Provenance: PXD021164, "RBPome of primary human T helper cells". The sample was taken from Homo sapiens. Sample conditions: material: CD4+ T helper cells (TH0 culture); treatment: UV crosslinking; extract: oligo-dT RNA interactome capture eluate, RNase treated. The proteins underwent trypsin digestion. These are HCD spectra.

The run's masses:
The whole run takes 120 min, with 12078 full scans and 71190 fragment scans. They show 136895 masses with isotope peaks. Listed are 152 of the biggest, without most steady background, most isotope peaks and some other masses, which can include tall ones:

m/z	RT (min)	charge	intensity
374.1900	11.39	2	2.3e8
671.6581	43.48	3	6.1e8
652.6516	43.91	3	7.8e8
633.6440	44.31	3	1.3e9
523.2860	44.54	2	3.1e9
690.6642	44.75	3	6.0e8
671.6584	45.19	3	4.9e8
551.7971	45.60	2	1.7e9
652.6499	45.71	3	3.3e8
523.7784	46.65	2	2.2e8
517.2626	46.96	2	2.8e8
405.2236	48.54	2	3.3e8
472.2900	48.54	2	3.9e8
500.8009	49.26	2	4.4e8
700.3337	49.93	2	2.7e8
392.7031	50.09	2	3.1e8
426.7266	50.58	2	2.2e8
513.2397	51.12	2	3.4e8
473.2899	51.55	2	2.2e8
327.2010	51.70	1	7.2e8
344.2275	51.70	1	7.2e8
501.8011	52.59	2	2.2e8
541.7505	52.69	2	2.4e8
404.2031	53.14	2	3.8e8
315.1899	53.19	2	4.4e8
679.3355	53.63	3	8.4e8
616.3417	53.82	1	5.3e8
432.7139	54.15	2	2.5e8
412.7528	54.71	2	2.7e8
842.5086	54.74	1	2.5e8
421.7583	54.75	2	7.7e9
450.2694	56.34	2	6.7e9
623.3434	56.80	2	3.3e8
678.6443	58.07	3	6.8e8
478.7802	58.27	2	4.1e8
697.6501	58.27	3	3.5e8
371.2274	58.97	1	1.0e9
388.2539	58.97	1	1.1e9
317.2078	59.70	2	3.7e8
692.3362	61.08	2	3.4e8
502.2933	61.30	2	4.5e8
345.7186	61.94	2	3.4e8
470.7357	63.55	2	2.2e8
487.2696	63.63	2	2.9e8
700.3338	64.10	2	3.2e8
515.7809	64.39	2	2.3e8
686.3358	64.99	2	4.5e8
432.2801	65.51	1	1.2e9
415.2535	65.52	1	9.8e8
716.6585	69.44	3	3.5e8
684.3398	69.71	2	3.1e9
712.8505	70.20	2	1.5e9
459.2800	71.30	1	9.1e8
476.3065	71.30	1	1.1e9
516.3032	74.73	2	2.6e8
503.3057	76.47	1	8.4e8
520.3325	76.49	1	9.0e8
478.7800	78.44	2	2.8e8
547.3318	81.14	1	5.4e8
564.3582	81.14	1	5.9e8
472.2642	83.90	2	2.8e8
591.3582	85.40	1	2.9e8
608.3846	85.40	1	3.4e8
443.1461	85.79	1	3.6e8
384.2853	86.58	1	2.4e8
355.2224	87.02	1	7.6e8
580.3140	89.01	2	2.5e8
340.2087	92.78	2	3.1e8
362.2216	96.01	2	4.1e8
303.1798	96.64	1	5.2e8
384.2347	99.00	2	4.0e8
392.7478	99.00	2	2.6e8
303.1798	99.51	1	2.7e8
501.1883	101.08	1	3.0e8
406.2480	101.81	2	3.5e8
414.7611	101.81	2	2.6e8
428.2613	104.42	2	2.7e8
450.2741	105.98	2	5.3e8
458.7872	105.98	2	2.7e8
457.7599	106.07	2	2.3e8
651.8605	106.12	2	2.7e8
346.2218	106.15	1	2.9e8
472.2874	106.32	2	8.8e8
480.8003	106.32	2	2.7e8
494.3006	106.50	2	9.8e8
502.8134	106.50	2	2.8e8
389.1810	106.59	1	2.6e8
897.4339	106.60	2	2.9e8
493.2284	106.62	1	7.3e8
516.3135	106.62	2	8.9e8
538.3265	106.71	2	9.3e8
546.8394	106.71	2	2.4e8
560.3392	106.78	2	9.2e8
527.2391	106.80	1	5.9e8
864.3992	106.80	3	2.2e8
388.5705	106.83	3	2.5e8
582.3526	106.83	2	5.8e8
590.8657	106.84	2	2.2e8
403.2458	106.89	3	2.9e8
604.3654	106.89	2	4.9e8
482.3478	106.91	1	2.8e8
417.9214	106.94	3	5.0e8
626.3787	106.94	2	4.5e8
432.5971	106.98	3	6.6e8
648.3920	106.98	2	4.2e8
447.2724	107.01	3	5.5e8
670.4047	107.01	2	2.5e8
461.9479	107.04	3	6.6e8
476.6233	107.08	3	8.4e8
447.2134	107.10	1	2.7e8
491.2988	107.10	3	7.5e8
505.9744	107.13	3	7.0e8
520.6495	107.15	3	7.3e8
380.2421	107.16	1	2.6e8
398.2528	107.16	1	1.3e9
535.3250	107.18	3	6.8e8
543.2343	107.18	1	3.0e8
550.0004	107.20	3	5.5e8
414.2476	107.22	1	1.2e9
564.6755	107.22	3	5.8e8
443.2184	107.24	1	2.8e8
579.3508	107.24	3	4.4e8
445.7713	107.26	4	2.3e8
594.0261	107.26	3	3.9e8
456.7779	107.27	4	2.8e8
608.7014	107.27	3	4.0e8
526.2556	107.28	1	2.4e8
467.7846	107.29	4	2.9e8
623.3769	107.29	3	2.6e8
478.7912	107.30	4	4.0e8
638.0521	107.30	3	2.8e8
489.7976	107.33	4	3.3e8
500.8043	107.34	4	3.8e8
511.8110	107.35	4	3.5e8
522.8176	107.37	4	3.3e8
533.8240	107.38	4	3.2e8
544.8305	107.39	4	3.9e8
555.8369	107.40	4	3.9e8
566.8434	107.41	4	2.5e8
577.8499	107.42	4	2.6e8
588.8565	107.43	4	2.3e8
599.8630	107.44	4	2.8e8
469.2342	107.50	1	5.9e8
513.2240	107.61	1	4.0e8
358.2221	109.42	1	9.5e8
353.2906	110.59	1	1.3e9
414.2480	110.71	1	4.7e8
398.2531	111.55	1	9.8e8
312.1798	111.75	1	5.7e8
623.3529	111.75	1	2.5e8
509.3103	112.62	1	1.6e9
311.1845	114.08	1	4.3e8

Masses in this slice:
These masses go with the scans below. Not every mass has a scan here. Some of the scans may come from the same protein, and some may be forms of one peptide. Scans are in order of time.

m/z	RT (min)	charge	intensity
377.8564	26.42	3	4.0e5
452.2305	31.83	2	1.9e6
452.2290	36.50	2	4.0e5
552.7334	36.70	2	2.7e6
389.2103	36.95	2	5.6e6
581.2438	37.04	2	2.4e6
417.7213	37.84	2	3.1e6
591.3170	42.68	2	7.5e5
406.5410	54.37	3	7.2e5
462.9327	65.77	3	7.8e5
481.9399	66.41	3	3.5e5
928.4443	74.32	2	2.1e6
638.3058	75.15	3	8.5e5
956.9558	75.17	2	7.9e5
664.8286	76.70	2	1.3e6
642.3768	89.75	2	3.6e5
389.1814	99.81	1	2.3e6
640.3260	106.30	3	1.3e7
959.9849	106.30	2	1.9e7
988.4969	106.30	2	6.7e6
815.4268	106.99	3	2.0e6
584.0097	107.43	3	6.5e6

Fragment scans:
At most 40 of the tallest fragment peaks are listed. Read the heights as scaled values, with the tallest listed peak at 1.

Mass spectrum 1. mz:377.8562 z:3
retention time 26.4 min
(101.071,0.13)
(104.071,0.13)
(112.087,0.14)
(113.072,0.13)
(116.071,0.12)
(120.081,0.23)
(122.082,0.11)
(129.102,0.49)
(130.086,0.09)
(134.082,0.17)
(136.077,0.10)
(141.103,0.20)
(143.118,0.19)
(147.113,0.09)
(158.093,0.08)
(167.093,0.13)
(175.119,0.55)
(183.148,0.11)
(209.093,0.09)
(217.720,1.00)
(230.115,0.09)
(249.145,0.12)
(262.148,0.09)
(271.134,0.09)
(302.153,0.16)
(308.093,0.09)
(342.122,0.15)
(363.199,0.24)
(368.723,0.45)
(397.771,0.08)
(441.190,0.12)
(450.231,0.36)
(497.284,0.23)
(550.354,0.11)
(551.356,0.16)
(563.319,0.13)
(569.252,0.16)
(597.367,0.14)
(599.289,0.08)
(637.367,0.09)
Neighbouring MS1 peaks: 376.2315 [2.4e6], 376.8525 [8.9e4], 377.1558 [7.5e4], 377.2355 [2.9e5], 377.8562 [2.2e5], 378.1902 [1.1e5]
Best match: M[Oxidation]H[Carbamidomethyl]VQLSTSR [0.45]; alternatively [Carbamidomethyl]-M[Oxidation]HVQLSTSR [0.30]; alternatively anything else [0.25]
From: RNA-binding protein 4 (RBM4, Q9BWF3) (or a close relative), if the peptide is right
Peak identities (top candidate): 101.071 imm Q; 112.087 imm R-NH3; 158.093 y1-NH3; 175.119 y1; 262.148 y2; 342.122 b2; 363.199 y3; 441.190 b3; 450.231 y4; 563.319 y5; 569.252 b4

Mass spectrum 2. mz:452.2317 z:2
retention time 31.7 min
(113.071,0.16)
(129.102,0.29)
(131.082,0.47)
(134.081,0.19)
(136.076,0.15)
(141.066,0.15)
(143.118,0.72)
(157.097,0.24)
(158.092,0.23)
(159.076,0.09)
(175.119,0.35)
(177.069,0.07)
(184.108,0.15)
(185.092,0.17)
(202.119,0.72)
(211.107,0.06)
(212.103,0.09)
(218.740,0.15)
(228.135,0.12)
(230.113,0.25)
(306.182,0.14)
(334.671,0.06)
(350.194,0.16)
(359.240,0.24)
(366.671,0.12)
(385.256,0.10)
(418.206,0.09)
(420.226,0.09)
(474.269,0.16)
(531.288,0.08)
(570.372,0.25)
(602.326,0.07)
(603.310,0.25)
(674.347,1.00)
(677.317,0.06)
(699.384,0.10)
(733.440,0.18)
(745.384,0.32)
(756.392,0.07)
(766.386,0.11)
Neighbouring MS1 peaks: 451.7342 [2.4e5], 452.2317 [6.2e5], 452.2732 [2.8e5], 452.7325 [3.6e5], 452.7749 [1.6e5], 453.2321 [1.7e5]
Best match: [Carbamidomethyl]-TAAEDAIR [0.85]; alternatively anything else [0.15]
From: RNA-binding protein 4 (RBM4, Q9BWF3) (or a close relative)
Peak identities: 131.082 a1; 158.092 y1-NH3; 159.076 b1; 175.119 y1; 202.119 a2; 212.103 b2-H2O; 230.113 b2; 359.240 y3; 474.269 y4; 603.310 y5; 674.347 y6; 745.384 y7

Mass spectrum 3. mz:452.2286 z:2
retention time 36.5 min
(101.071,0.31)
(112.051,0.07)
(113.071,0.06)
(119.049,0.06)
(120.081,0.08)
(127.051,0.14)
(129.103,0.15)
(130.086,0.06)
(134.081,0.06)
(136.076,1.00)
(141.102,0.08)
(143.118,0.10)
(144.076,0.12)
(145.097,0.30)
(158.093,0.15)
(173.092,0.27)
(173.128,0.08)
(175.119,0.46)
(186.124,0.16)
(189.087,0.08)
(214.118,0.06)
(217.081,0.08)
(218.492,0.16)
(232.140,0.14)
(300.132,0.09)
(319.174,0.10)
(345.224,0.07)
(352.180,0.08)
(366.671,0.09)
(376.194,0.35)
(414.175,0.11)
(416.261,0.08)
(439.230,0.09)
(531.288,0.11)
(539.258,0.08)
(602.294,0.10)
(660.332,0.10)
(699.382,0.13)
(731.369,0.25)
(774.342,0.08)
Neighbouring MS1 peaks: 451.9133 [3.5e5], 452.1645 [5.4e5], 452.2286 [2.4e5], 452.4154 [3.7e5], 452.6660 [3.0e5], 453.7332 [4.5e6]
Best match: none found

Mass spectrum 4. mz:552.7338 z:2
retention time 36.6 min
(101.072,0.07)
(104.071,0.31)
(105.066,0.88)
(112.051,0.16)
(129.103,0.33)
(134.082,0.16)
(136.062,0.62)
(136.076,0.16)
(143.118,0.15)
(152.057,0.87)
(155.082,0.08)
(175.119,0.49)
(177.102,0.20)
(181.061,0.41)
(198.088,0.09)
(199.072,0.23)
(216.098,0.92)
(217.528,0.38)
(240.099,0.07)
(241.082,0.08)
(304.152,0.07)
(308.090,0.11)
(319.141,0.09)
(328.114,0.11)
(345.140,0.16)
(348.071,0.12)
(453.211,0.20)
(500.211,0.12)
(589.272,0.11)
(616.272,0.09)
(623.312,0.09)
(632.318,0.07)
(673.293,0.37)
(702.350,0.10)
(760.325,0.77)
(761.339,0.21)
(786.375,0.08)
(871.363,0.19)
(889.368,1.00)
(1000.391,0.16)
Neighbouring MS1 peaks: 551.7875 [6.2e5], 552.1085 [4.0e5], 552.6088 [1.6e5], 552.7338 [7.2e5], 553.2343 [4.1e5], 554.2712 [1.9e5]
Best match: SQESGYYDR [0.99]
From: Matrin-3 (MATR3, P43243)
Peak identities: 101.072 imm Q; 136.076 imm Y; 175.119 y1; 198.088 b2-H2O; 199.072 b2-NH3; 216.098 b2; 328.114 b3-NH3; 345.140 b3; 453.211 y3; 500.211 y8-H2O 2+; 616.272 y4; 673.293 y5; 760.325 y6; 871.363 y7-H2O; 889.368 y7; 1000.391 y8-NH3

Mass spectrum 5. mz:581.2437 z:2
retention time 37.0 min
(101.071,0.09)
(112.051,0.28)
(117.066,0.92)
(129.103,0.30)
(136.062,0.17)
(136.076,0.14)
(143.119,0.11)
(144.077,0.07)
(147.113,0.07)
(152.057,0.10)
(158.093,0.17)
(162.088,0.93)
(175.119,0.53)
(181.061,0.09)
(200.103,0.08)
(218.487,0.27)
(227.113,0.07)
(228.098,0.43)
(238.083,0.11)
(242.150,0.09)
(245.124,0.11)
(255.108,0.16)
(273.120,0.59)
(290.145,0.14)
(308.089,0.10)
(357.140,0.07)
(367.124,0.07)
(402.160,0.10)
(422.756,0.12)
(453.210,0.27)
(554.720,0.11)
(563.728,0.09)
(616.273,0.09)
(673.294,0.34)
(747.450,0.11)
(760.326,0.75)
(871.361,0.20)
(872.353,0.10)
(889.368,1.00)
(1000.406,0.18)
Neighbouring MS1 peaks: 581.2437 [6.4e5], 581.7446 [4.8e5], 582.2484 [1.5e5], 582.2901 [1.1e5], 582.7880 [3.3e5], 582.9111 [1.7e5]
Compared with scan 4, this peptide measures about 57.02 Da heavier. The peaks in common include that scan's y1, y3, y4, y5, y6 and y7. Shifted by that mass: scan 4's b2 to 273.120, b3 to 402.160.
Best match: [Carbamidomethyl]-SQESGYYDR [0.75]; alternatively anything else [0.25]
From: Matrin-3 (MATR3, P43243), if the peptide is right
Peak identities: 101.071 imm Q; 117.066 a1; 136.076 imm Y; 158.093 y1-NH3; 175.119 y1; 245.124 a2; 255.108 b2-H2O; 273.120 b2; 290.145 y2; 402.160 b3; 453.210 y3; 616.273 y4; 673.294 y5; 760.326 y6; 871.361 y7-H2O; 889.368 y7; 1000.406 y8-NH3

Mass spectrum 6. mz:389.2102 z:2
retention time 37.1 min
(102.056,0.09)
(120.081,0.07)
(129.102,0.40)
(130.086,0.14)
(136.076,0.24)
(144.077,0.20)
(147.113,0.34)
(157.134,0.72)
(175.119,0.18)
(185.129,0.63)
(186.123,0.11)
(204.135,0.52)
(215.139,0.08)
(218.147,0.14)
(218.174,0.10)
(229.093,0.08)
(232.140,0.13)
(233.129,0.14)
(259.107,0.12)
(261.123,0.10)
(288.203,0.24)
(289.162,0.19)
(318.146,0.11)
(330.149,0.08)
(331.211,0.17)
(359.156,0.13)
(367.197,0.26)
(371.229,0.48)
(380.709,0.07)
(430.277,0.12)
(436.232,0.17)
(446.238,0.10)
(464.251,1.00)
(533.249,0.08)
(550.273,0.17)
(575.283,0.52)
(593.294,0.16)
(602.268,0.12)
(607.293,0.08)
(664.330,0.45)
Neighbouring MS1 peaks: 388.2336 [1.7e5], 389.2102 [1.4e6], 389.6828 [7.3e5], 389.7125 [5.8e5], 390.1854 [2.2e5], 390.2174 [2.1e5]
Best match: LAEPYGK [0.99]
From: Matrin-3 (MATR3, P43243)
Peak identities: 102.056 imm E; 129.102 y1-H2O; 130.086 y1-NH3; 136.076 imm Y; 147.113 y1; 157.134 a2; 185.129 b2; 186.123 y2-H2O; 204.135 y2; 233.129 internal PY-CO; 261.123 internal PY; 318.146 internal PYG; 367.197 y3; 446.238 y4-H2O; 464.251 y4; 575.283 y5-H2O; 593.294 y5; 664.330 y6

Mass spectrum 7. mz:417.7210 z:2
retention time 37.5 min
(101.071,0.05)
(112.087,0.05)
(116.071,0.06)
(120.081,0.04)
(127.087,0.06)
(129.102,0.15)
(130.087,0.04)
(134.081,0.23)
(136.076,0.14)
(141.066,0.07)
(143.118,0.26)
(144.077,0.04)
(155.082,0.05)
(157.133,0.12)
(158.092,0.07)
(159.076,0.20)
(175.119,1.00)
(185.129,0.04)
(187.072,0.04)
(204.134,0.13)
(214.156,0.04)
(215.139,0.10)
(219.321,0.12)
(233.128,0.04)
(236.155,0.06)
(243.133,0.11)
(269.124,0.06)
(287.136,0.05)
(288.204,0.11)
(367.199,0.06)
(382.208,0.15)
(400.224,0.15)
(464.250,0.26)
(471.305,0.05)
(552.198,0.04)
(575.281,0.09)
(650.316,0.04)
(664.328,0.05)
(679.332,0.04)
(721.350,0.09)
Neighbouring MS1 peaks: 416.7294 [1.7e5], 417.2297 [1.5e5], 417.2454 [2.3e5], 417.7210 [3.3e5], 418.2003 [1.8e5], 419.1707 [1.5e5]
Compared with scan 6, this peptide measures about 57.02 Da heavier. The peaks in common include that scan's b2, y2, y3 and y4. Moved by the same mass: scan 6's y5 to 650.316, y6 to 721.350.
Best match: LAE[Carbamidomethyl]PYGK [0.80]; alternatively [Carbamidomethyl]-LAEPYGK [0.10]
From: Matrin-3 (MATR3, P43243)
Peak identities (top candidate): 129.102 y1-H2O; 130.087 y1-NH3; 136.076 imm Y; 157.133 a2; 185.129 b2; 204.134 y2; 367.199 y3; 464.250 y4; 650.316 y5; 721.350 y6

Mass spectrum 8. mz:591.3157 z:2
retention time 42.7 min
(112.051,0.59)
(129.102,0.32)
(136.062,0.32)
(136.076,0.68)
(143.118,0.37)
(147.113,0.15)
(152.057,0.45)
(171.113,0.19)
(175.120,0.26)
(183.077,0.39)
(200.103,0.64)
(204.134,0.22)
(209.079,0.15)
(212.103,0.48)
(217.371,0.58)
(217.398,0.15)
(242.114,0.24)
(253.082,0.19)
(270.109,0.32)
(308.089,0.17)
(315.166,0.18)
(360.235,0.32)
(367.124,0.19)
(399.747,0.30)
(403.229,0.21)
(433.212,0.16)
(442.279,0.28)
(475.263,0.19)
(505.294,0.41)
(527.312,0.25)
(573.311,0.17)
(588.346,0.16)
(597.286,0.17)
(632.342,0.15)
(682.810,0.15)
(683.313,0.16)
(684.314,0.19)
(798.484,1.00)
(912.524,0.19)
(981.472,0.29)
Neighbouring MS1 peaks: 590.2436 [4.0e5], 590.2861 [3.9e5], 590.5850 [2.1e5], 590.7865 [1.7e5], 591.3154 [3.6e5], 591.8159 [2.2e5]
Best match: D[Carbamidomethyl]PNPIIDGRK [0.80]; alternatively [Carbamidomethyl]-DPNPIIDGRK [0.05]
From: RNA-binding protein 38 (RBM38, Q9H0Z9) (or a close relative)
Peak identities (top candidate): 129.102 y1-H2O; 147.113 y1; 242.114 a2; 270.109 b2; 360.235 y3; 367.124 b3-NH3; 399.747 y7 2+; 475.263 y4; 505.294 y9 2+; 588.346 y5; 798.484 y7; 912.524 y8

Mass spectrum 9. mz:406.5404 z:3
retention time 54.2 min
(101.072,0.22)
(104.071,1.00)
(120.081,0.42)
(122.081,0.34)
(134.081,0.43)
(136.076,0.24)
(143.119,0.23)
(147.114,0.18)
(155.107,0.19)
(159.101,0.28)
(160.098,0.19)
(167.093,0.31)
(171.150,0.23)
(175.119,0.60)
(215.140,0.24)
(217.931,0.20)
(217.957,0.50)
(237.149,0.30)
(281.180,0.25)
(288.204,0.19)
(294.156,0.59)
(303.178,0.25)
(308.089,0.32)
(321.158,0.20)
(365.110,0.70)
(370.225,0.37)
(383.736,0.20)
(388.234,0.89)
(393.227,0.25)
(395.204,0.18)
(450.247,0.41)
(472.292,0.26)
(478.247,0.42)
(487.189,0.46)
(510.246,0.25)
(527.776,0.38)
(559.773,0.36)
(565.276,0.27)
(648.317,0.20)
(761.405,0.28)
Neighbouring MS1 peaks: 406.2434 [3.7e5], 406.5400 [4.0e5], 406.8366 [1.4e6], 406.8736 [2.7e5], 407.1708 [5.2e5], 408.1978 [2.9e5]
Best match: VVH[Carbamidomethyl]IM[Oxidation]DFQR [0.90]
From: Matrin-3 (MATR3, P43243)
Peak identities: 101.072 imm Q; 120.081 imm F; 171.150 a2; 175.119 y1; 303.178 y2; 393.227 b3; 450.247 y3; 510.246 y7 2+; 527.776 y8-CH4SO 2+; 559.773 y8 2+; 565.276 y4

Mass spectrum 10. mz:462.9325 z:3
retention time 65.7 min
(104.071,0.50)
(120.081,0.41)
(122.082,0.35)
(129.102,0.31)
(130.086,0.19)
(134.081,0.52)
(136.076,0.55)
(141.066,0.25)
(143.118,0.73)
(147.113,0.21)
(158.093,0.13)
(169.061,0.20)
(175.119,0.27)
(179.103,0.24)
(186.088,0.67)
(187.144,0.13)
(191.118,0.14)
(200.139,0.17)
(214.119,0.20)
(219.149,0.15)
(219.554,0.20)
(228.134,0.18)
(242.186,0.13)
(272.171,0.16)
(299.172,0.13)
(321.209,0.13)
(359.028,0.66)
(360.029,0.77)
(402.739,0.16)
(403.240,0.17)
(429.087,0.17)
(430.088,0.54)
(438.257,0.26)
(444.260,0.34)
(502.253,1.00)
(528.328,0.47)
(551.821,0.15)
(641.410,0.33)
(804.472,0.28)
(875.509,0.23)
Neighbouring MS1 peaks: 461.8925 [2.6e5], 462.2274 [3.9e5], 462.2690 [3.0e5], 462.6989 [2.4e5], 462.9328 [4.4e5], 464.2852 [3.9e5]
Best match: ANVNLAYLGAKPR [0.99]
From: RNA-binding protein 38 (RBM38, Q9H0Z9) (or a close relative)
Peak identities: 136.076 imm Y; 158.093 a2; 169.061 b2-NH3; 175.119 y1; 186.088 b2; 272.171 y2; 299.172 internal NLA; 321.209 y6 2+; 402.739 y7 2+; 403.240 y7 2+ isotope; 438.257 y8 2+; 528.328 y5; 551.821 y10 2+; 641.410 y6; 804.472 y7; 875.509 y8

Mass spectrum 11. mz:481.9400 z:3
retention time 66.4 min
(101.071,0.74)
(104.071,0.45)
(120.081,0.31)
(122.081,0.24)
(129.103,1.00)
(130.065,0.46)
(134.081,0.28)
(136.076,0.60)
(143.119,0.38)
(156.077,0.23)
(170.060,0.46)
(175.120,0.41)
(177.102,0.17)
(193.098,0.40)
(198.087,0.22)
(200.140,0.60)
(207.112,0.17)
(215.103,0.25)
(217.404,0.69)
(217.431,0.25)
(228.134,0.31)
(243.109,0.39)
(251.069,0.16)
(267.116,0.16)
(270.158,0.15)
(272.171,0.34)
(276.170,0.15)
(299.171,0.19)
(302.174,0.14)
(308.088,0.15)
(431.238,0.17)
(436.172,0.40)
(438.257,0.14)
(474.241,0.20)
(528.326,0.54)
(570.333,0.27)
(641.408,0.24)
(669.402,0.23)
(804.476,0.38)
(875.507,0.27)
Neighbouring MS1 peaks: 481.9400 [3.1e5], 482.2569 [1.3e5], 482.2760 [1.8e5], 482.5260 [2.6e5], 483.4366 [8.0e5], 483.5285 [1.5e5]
Relative to scan 10, this peptide measures about 57.02 Da heavier. Recurring here: that scan's y1, y2, y5, y6, y7, y8 and y8 2+. Moved by the same mass: scan 10's b2 to 243.109.
Best match: [Carbamidomethyl]-ANVNLAYLGAKPR [0.70]; alternatively anything else [0.30]
From: RNA-binding protein 38 (RBM38, Q9H0Z9) (or a close relative), if the peptide is right
Peak identities: 101.071 a1; 136.076 imm Y; 175.120 y1; 243.109 b2; 272.171 y2; 299.171 internal NLA; 438.257 y8 2+; 528.326 y5; 641.408 y6; 804.476 y7; 875.507 y8

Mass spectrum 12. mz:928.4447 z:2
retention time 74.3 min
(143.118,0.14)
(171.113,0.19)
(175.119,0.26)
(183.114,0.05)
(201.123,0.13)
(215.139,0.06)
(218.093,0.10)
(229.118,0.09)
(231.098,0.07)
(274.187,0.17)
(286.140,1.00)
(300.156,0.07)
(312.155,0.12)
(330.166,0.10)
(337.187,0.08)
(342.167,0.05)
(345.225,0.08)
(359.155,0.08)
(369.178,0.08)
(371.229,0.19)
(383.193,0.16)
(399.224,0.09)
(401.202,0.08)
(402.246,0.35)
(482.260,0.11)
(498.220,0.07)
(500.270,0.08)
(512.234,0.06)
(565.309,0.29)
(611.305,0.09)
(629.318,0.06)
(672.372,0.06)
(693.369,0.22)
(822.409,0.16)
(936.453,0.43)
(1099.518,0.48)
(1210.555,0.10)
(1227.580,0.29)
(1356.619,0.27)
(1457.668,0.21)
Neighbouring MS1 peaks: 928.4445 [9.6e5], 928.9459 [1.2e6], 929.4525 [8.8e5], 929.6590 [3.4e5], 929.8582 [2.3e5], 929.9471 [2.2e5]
Best match: VADLTEQYNEQYGAVR [0.99]
From: RNA-binding protein 4 (RBM4, Q9BWF3)
Peak identities: 143.118 a2; 171.113 b2; 175.119 y1; 201.123 internal DL-CO; 215.139 internal LT; 229.118 internal DL; 231.098 internal TE; 274.187 y2; 286.140 b3; 300.156 internal ADL; 312.155 internal DLT-H2O; 330.166 internal DLT; 345.225 y3; 359.155 internal TEQ; 371.229 a4; 399.224 b4; 401.202 internal ADLT; 402.246 y4; 482.260 b5-H2O; 500.270 b5; 565.309 y5; 611.305 b6-H2O; 629.318 b6; 693.369 y6; 822.409 y7; 936.453 y8; 1099.518 y9; 1210.555 y10-NH3; 1227.580 y10; 1356.619 y11; 1457.668 y12

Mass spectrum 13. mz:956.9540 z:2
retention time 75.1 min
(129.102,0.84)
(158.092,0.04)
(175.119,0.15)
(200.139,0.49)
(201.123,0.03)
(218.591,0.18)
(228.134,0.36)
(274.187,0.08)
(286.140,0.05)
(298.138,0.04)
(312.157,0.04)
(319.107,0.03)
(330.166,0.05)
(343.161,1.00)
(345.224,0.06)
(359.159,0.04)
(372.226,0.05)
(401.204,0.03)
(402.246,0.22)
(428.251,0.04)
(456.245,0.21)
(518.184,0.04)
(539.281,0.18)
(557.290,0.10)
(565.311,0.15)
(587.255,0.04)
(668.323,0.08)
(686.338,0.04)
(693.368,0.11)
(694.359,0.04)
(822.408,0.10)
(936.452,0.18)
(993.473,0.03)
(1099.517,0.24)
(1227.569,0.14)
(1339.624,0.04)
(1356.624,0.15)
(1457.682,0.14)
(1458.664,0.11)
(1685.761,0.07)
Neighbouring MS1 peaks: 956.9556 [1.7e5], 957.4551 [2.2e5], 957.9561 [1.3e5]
Compared with scan 12, the neutral mass is about 57.02 Da heavier. Shared peaks include scan 12's y4, y5, y6, y7, y8, y9, y10 and y11. Shifted by that mass: scan 12's b2 to 228.134, b3 to 343.161, b4 to 456.245, b5 to 557.290, b6 to 686.338.
Best match: [Carbamidomethyl]-VADLTEQYNEQYGAVR [0.70]; alternatively anything else [0.30]
From: RNA-binding protein 4 (RBM4, Q9BWF3), if the peptide is right
Peak identities: 129.102 a1; 158.092 y1-NH3; 175.119 y1; 200.139 a2; 228.134 b2; 274.187 y2; 312.157 internal DLT-H2O; 330.166 internal DLT; 343.161 b3; 345.224 y3; 359.159 internal TEQ; 401.204 internal ADLT; 402.246 y4; 428.251 a4; 456.245 b4; 539.281 b5-H2O; 557.290 b5; 565.311 y5; 668.323 b6-H2O; 686.338 b6; 693.368 y6; 822.408 y7; 936.452 y8; 1099.517 y9; 1227.569 y10; 1356.624 y11

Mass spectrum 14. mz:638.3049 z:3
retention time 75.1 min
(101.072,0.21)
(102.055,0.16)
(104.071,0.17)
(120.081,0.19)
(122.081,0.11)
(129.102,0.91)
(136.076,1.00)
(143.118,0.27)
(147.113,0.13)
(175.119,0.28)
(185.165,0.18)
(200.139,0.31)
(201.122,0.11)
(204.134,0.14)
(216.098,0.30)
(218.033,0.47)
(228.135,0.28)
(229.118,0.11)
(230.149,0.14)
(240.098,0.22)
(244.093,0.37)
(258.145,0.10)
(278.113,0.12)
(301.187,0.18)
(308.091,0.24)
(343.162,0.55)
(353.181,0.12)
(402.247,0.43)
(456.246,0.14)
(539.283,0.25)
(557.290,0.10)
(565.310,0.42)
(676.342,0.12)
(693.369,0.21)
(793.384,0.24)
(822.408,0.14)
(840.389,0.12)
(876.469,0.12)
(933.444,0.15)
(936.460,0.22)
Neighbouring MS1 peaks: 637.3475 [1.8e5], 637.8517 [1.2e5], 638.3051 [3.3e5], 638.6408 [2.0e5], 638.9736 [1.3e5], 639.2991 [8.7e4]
Against scan 12, this peptide measures about 57.02 Da heavier. Recurring here: scan 12's y1, y4, y5, y6, y7 and y8. Shifted by that mass: scan 12's b2 to 228.135, b3 to 343.162, b4 to 456.246, b5 to 557.290.
Best match: [Carbamidomethyl]-VADLTEQYNEQYGAVR [0.70]; alternatively anything else [0.30]
From: RNA-binding protein 4 (RBM4, Q9BWF3), if the peptide is right
Peak identities: 101.072 imm Q; 102.055 imm E; 129.102 a1; 136.076 imm Y; 175.119 y1; 200.139 a2; 201.122 internal DL-CO; 216.098 internal NE-CO; 228.135 b2; 229.118 internal DL; 244.093 internal NE; 278.113 internal YN; 343.162 b3; 402.247 y4; 456.246 b4; 539.283 b5-H2O; 557.290 b5; 565.310 y5; 676.342 y6-NH3; 693.369 y6; 822.408 y7; 936.460 y8

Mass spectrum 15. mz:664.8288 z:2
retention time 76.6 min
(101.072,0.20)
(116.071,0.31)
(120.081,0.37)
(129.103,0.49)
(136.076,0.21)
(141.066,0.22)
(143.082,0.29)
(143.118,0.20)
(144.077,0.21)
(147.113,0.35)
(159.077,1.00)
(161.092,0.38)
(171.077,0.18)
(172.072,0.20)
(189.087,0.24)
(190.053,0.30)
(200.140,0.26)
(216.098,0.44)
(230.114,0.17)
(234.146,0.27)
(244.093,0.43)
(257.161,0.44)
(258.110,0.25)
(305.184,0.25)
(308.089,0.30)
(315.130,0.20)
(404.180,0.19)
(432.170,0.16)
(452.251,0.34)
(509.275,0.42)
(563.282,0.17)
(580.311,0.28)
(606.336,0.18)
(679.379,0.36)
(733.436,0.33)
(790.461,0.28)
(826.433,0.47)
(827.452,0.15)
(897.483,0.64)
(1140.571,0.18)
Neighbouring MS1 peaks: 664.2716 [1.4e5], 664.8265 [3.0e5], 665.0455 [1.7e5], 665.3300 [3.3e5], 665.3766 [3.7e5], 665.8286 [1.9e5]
Best match: STGE[Carbamidomethyl]AFVQFASK [0.75]; alternatively anything else [0.25]
From: Heterogeneous nuclear ribonucleoprotein H3 (HNRNPH3, P31942), if the peptide is right
Peak identities: 101.072 imm Q; 120.081 imm F; 129.103 y1-H2O; 147.113 y1; 161.092 a2; 171.077 b2-H2O; 189.087 b2; 234.146 y2; 305.184 y3; 315.130 internal GE[Carbamidomethyl]A; 404.180 a4; 432.170 b4; 452.251 y4; 563.282 y5-NH3; 580.311 y5; 679.379 y6; 897.483 y8; 1140.571 y10

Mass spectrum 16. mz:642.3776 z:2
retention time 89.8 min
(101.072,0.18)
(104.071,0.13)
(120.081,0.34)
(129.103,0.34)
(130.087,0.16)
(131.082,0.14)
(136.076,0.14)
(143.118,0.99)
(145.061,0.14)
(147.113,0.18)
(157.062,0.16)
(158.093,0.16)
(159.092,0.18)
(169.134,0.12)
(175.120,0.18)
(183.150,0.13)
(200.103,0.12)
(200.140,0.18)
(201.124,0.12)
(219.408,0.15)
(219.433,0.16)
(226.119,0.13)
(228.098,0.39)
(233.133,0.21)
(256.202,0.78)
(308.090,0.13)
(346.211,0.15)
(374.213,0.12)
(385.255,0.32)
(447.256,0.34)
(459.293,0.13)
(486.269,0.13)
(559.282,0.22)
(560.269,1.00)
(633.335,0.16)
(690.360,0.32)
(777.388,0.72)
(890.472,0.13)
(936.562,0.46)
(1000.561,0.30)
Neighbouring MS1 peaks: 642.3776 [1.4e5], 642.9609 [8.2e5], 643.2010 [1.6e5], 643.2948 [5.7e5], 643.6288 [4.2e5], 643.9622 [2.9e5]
Best match: [Carbamidomethyl]-LIGNM[Oxidation]ALLPIR [0.35]; alternatively anything else [0.65]
From: Actin-related protein 2/3 complex subunit 3 (ARPC3, O15145), if the peptide is right
Peak identities: 143.118 a1; 158.093 y1-NH3; 175.120 y1; 256.202 a2; 385.255 y3; 936.562 y9-CH4SO; 1000.561 y9

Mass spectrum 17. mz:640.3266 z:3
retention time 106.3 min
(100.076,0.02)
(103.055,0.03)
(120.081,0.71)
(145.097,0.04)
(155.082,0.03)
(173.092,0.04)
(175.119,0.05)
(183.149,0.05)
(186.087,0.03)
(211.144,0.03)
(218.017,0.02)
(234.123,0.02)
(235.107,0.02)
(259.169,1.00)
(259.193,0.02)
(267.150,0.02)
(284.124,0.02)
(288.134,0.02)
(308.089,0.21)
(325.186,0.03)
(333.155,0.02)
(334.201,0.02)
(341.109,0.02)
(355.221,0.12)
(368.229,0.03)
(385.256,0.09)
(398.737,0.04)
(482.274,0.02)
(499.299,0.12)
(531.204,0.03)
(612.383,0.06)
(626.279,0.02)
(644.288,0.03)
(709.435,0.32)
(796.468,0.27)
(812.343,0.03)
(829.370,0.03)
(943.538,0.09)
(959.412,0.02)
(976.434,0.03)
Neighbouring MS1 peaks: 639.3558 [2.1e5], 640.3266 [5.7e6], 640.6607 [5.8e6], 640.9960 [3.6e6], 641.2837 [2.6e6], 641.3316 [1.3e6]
Best match: ATENDIANFFSPLNPIR [0.99]
From: Heterogeneous nuclear ribonucleoprotein H3 (HNRNPH3, P31942)
Peak identities: 120.081 imm F; 145.097 a2; 155.082 b2-H2O; 173.092 b2; 175.119 y1; 183.149 internal PL-CO; 186.087 internal AN; 211.144 internal PL; 235.107 internal FS; 284.124 b3-H2O; 325.186 internal PLN; 333.155 internal ANF; 355.221 y6 2+; 368.229 y3-NH3; 385.256 y3; 398.737 y7 2+; 482.274 y4-NH3; 499.299 y4; 531.204 b5; 612.383 y5; 626.279 b6-H2O; 644.288 b6; 709.435 y6; 796.468 y7; 812.343 b8-NH3; 829.370 b8; 943.538 y8; 959.412 b9-NH3; 976.434 b9

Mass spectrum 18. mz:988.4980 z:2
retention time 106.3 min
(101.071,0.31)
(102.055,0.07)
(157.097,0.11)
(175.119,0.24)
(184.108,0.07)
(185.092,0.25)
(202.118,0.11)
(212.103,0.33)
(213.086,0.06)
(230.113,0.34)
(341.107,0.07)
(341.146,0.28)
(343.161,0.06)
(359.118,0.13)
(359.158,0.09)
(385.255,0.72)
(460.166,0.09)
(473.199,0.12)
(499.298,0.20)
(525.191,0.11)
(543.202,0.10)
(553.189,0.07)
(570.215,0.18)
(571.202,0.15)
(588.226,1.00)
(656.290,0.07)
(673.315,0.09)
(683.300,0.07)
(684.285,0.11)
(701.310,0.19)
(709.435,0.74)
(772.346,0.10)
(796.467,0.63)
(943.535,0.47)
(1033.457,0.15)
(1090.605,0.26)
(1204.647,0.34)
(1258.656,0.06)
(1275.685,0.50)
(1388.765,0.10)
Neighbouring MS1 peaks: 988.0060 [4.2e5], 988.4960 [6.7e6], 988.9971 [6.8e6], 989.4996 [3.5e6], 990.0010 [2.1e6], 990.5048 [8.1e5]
Relative to scan 17, this peptide measures about 57.02 Da heavier. The peaks in common include scan 17's y1, y3, y4, y6, y7 and y8. Moved by the same mass: scan 17's b2 to 230.113, b5 to 588.226, b6 to 701.310, b9 to 1033.457.
Best match: [Carbamidomethyl]-ATENDIANFFSPLNPIR [0.55]; alternatively anything else [0.45]
From: Heterogeneous nuclear ribonucleoprotein H3 (HNRNPH3, P31942), if the peptide is right
Peak identities: 101.071 a1; 102.055 imm E; 157.097 internal SP-CO; 175.119 y1; 185.092 internal SP; 202.118 a2; 212.103 b2-H2O; 230.113 b2; 341.107 internal END-H2O; 341.146 b3-H2O; 343.161 internal NDI; 359.118 internal END; 359.158 b3; 385.255 y3; 460.166 internal TEND; 473.199 b4; 499.298 y4; 570.215 b5-H2O; 571.202 b5-NH3; 588.226 b5; 673.315 a6; 683.300 b6-H2O; 684.285 b6-NH3; 701.310 b6; 709.435 y6; 772.346 b7; 796.467 y7; 943.535 y8; 1033.457 b9; 1090.605 y9; 1204.647 y10; 1258.656 y11-NH3; 1275.685 y11; 1388.765 y12

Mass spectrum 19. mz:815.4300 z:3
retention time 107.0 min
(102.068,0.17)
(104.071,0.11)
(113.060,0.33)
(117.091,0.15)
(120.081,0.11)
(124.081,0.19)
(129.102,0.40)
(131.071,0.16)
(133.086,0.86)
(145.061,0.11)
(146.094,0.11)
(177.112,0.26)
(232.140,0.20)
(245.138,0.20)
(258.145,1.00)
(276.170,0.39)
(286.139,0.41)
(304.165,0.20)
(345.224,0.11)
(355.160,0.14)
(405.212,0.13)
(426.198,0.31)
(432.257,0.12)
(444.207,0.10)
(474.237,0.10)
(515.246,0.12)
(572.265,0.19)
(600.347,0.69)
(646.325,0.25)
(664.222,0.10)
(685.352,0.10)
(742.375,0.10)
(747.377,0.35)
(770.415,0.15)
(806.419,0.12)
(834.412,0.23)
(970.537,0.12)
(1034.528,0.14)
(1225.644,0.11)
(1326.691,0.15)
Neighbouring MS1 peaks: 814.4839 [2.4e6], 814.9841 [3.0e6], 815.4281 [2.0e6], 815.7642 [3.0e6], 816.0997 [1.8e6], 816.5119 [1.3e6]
Best match: [Carbamidomethyl]-DLSAAGIGLLAAATQSLSM[Oxidation]PASLGR [0.65]; alternatively D[Carbamidomethyl]LSAAGIGLLAAATQSLSM[Oxidation]PASLGR [0.05]; alternatively anything else [0.30]
From: Matrin-3 (MATR3, P43243), if the peptide is right
Peak identities (top candidate): 145.061 a1; 232.140 y2; 258.145 a2; 286.139 b2; 345.224 y3; 355.160 b3-H2O; 426.198 b4-H2O; 432.257 y4; 444.207 b4; 515.246 b5; 572.265 b6; 600.347 y6; 685.352 b7; 742.375 b8; 747.377 y7; 770.415 y8-CH4SO; 834.412 y8; 1034.528 y10

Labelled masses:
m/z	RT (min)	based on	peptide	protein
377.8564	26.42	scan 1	M[Oxidation]H[Carbamidomethyl]VQLSTSR (only a guess)	RBM4 (or a close relative), if the peptide is right
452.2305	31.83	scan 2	[Carbamidomethyl]-TAAEDAIR	RBM4 (or a close relative)
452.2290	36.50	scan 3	unassigned	-
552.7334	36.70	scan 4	SQESGYYDR	MATR3
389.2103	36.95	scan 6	LAEPYGK	MATR3
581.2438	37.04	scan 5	[Carbamidomethyl]-SQESGYYDR (uncertain)	MATR3, if the peptide is right
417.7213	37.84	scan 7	LAE[Carbamidomethyl]PYGK (site uncertain)	MATR3
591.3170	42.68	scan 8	D[Carbamidomethyl]PNPIIDGRK (site uncertain)	RBM38 (or a close relative)
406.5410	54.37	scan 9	VVH[Carbamidomethyl]IM[Oxidation]DFQR	MATR3
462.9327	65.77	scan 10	ANVNLAYLGAKPR	RBM38 (or a close relative)
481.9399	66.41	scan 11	[Carbamidomethyl]-ANVNLAYLGAKPR (uncertain)	RBM38 (or a close relative), if the peptide is right
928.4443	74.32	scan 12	VADLTEQYNEQYGAVR	RBM4
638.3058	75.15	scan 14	[Carbamidomethyl]-VADLTEQYNEQYGAVR (uncertain)	RBM4, if the peptide is right
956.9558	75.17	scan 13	[Carbamidomethyl]-VADLTEQYNEQYGAVR (uncertain)	RBM4, if the peptide is right
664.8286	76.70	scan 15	STGE[Carbamidomethyl]AFVQFASK (uncertain)	HNRNPH3, if the peptide is right
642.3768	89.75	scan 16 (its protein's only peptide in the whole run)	[Carbamidomethyl]-LIGNM[Oxidation]ALLPIR (only a guess)	ARPC3, if the peptide is right (rests on one peptide)
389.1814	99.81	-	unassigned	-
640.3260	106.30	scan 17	ATENDIANFFSPLNPIR	HNRNPH3
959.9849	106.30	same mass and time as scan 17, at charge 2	ATENDIANFFSPLNPIR	HNRNPH3
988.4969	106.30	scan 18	[Carbamidomethyl]-ATENDIANFFSPLNPIR (uncertain)	HNRNPH3, if the peptide is right
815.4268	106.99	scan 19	[Carbamidomethyl]-DLSAAGIGLLAAATQSLSM[Oxidation]PASLGR (uncertain)	MATR3, if the peptide is right
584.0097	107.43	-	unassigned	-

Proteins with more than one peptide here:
- Scans 2 and 12: 2 peptides of RNA-binding protein 4 (RBM4, Q9BWF3). These scans cover residues 46-53 and 183-198 of its 364 residues. 1 of the peptides could also come from a close relative. Scans 1, 13 and 14 may belong here too.
- Scans 4, 6, 7 and 9: 3 peptides of Matrin-3 (MATR3, P43243). These scans cover residues 208-216, 399-407 and 516-522 of its 847 residues. Scans 5 and 19 may belong here too.
- Scans 8 and 10: 2 peptides of RNA-binding protein 38 (RBM38, Q9H0Z9). These scans cover residues 94-116 of its 239 residues. Each could also come from a close relative. Scan 11 may belong here too.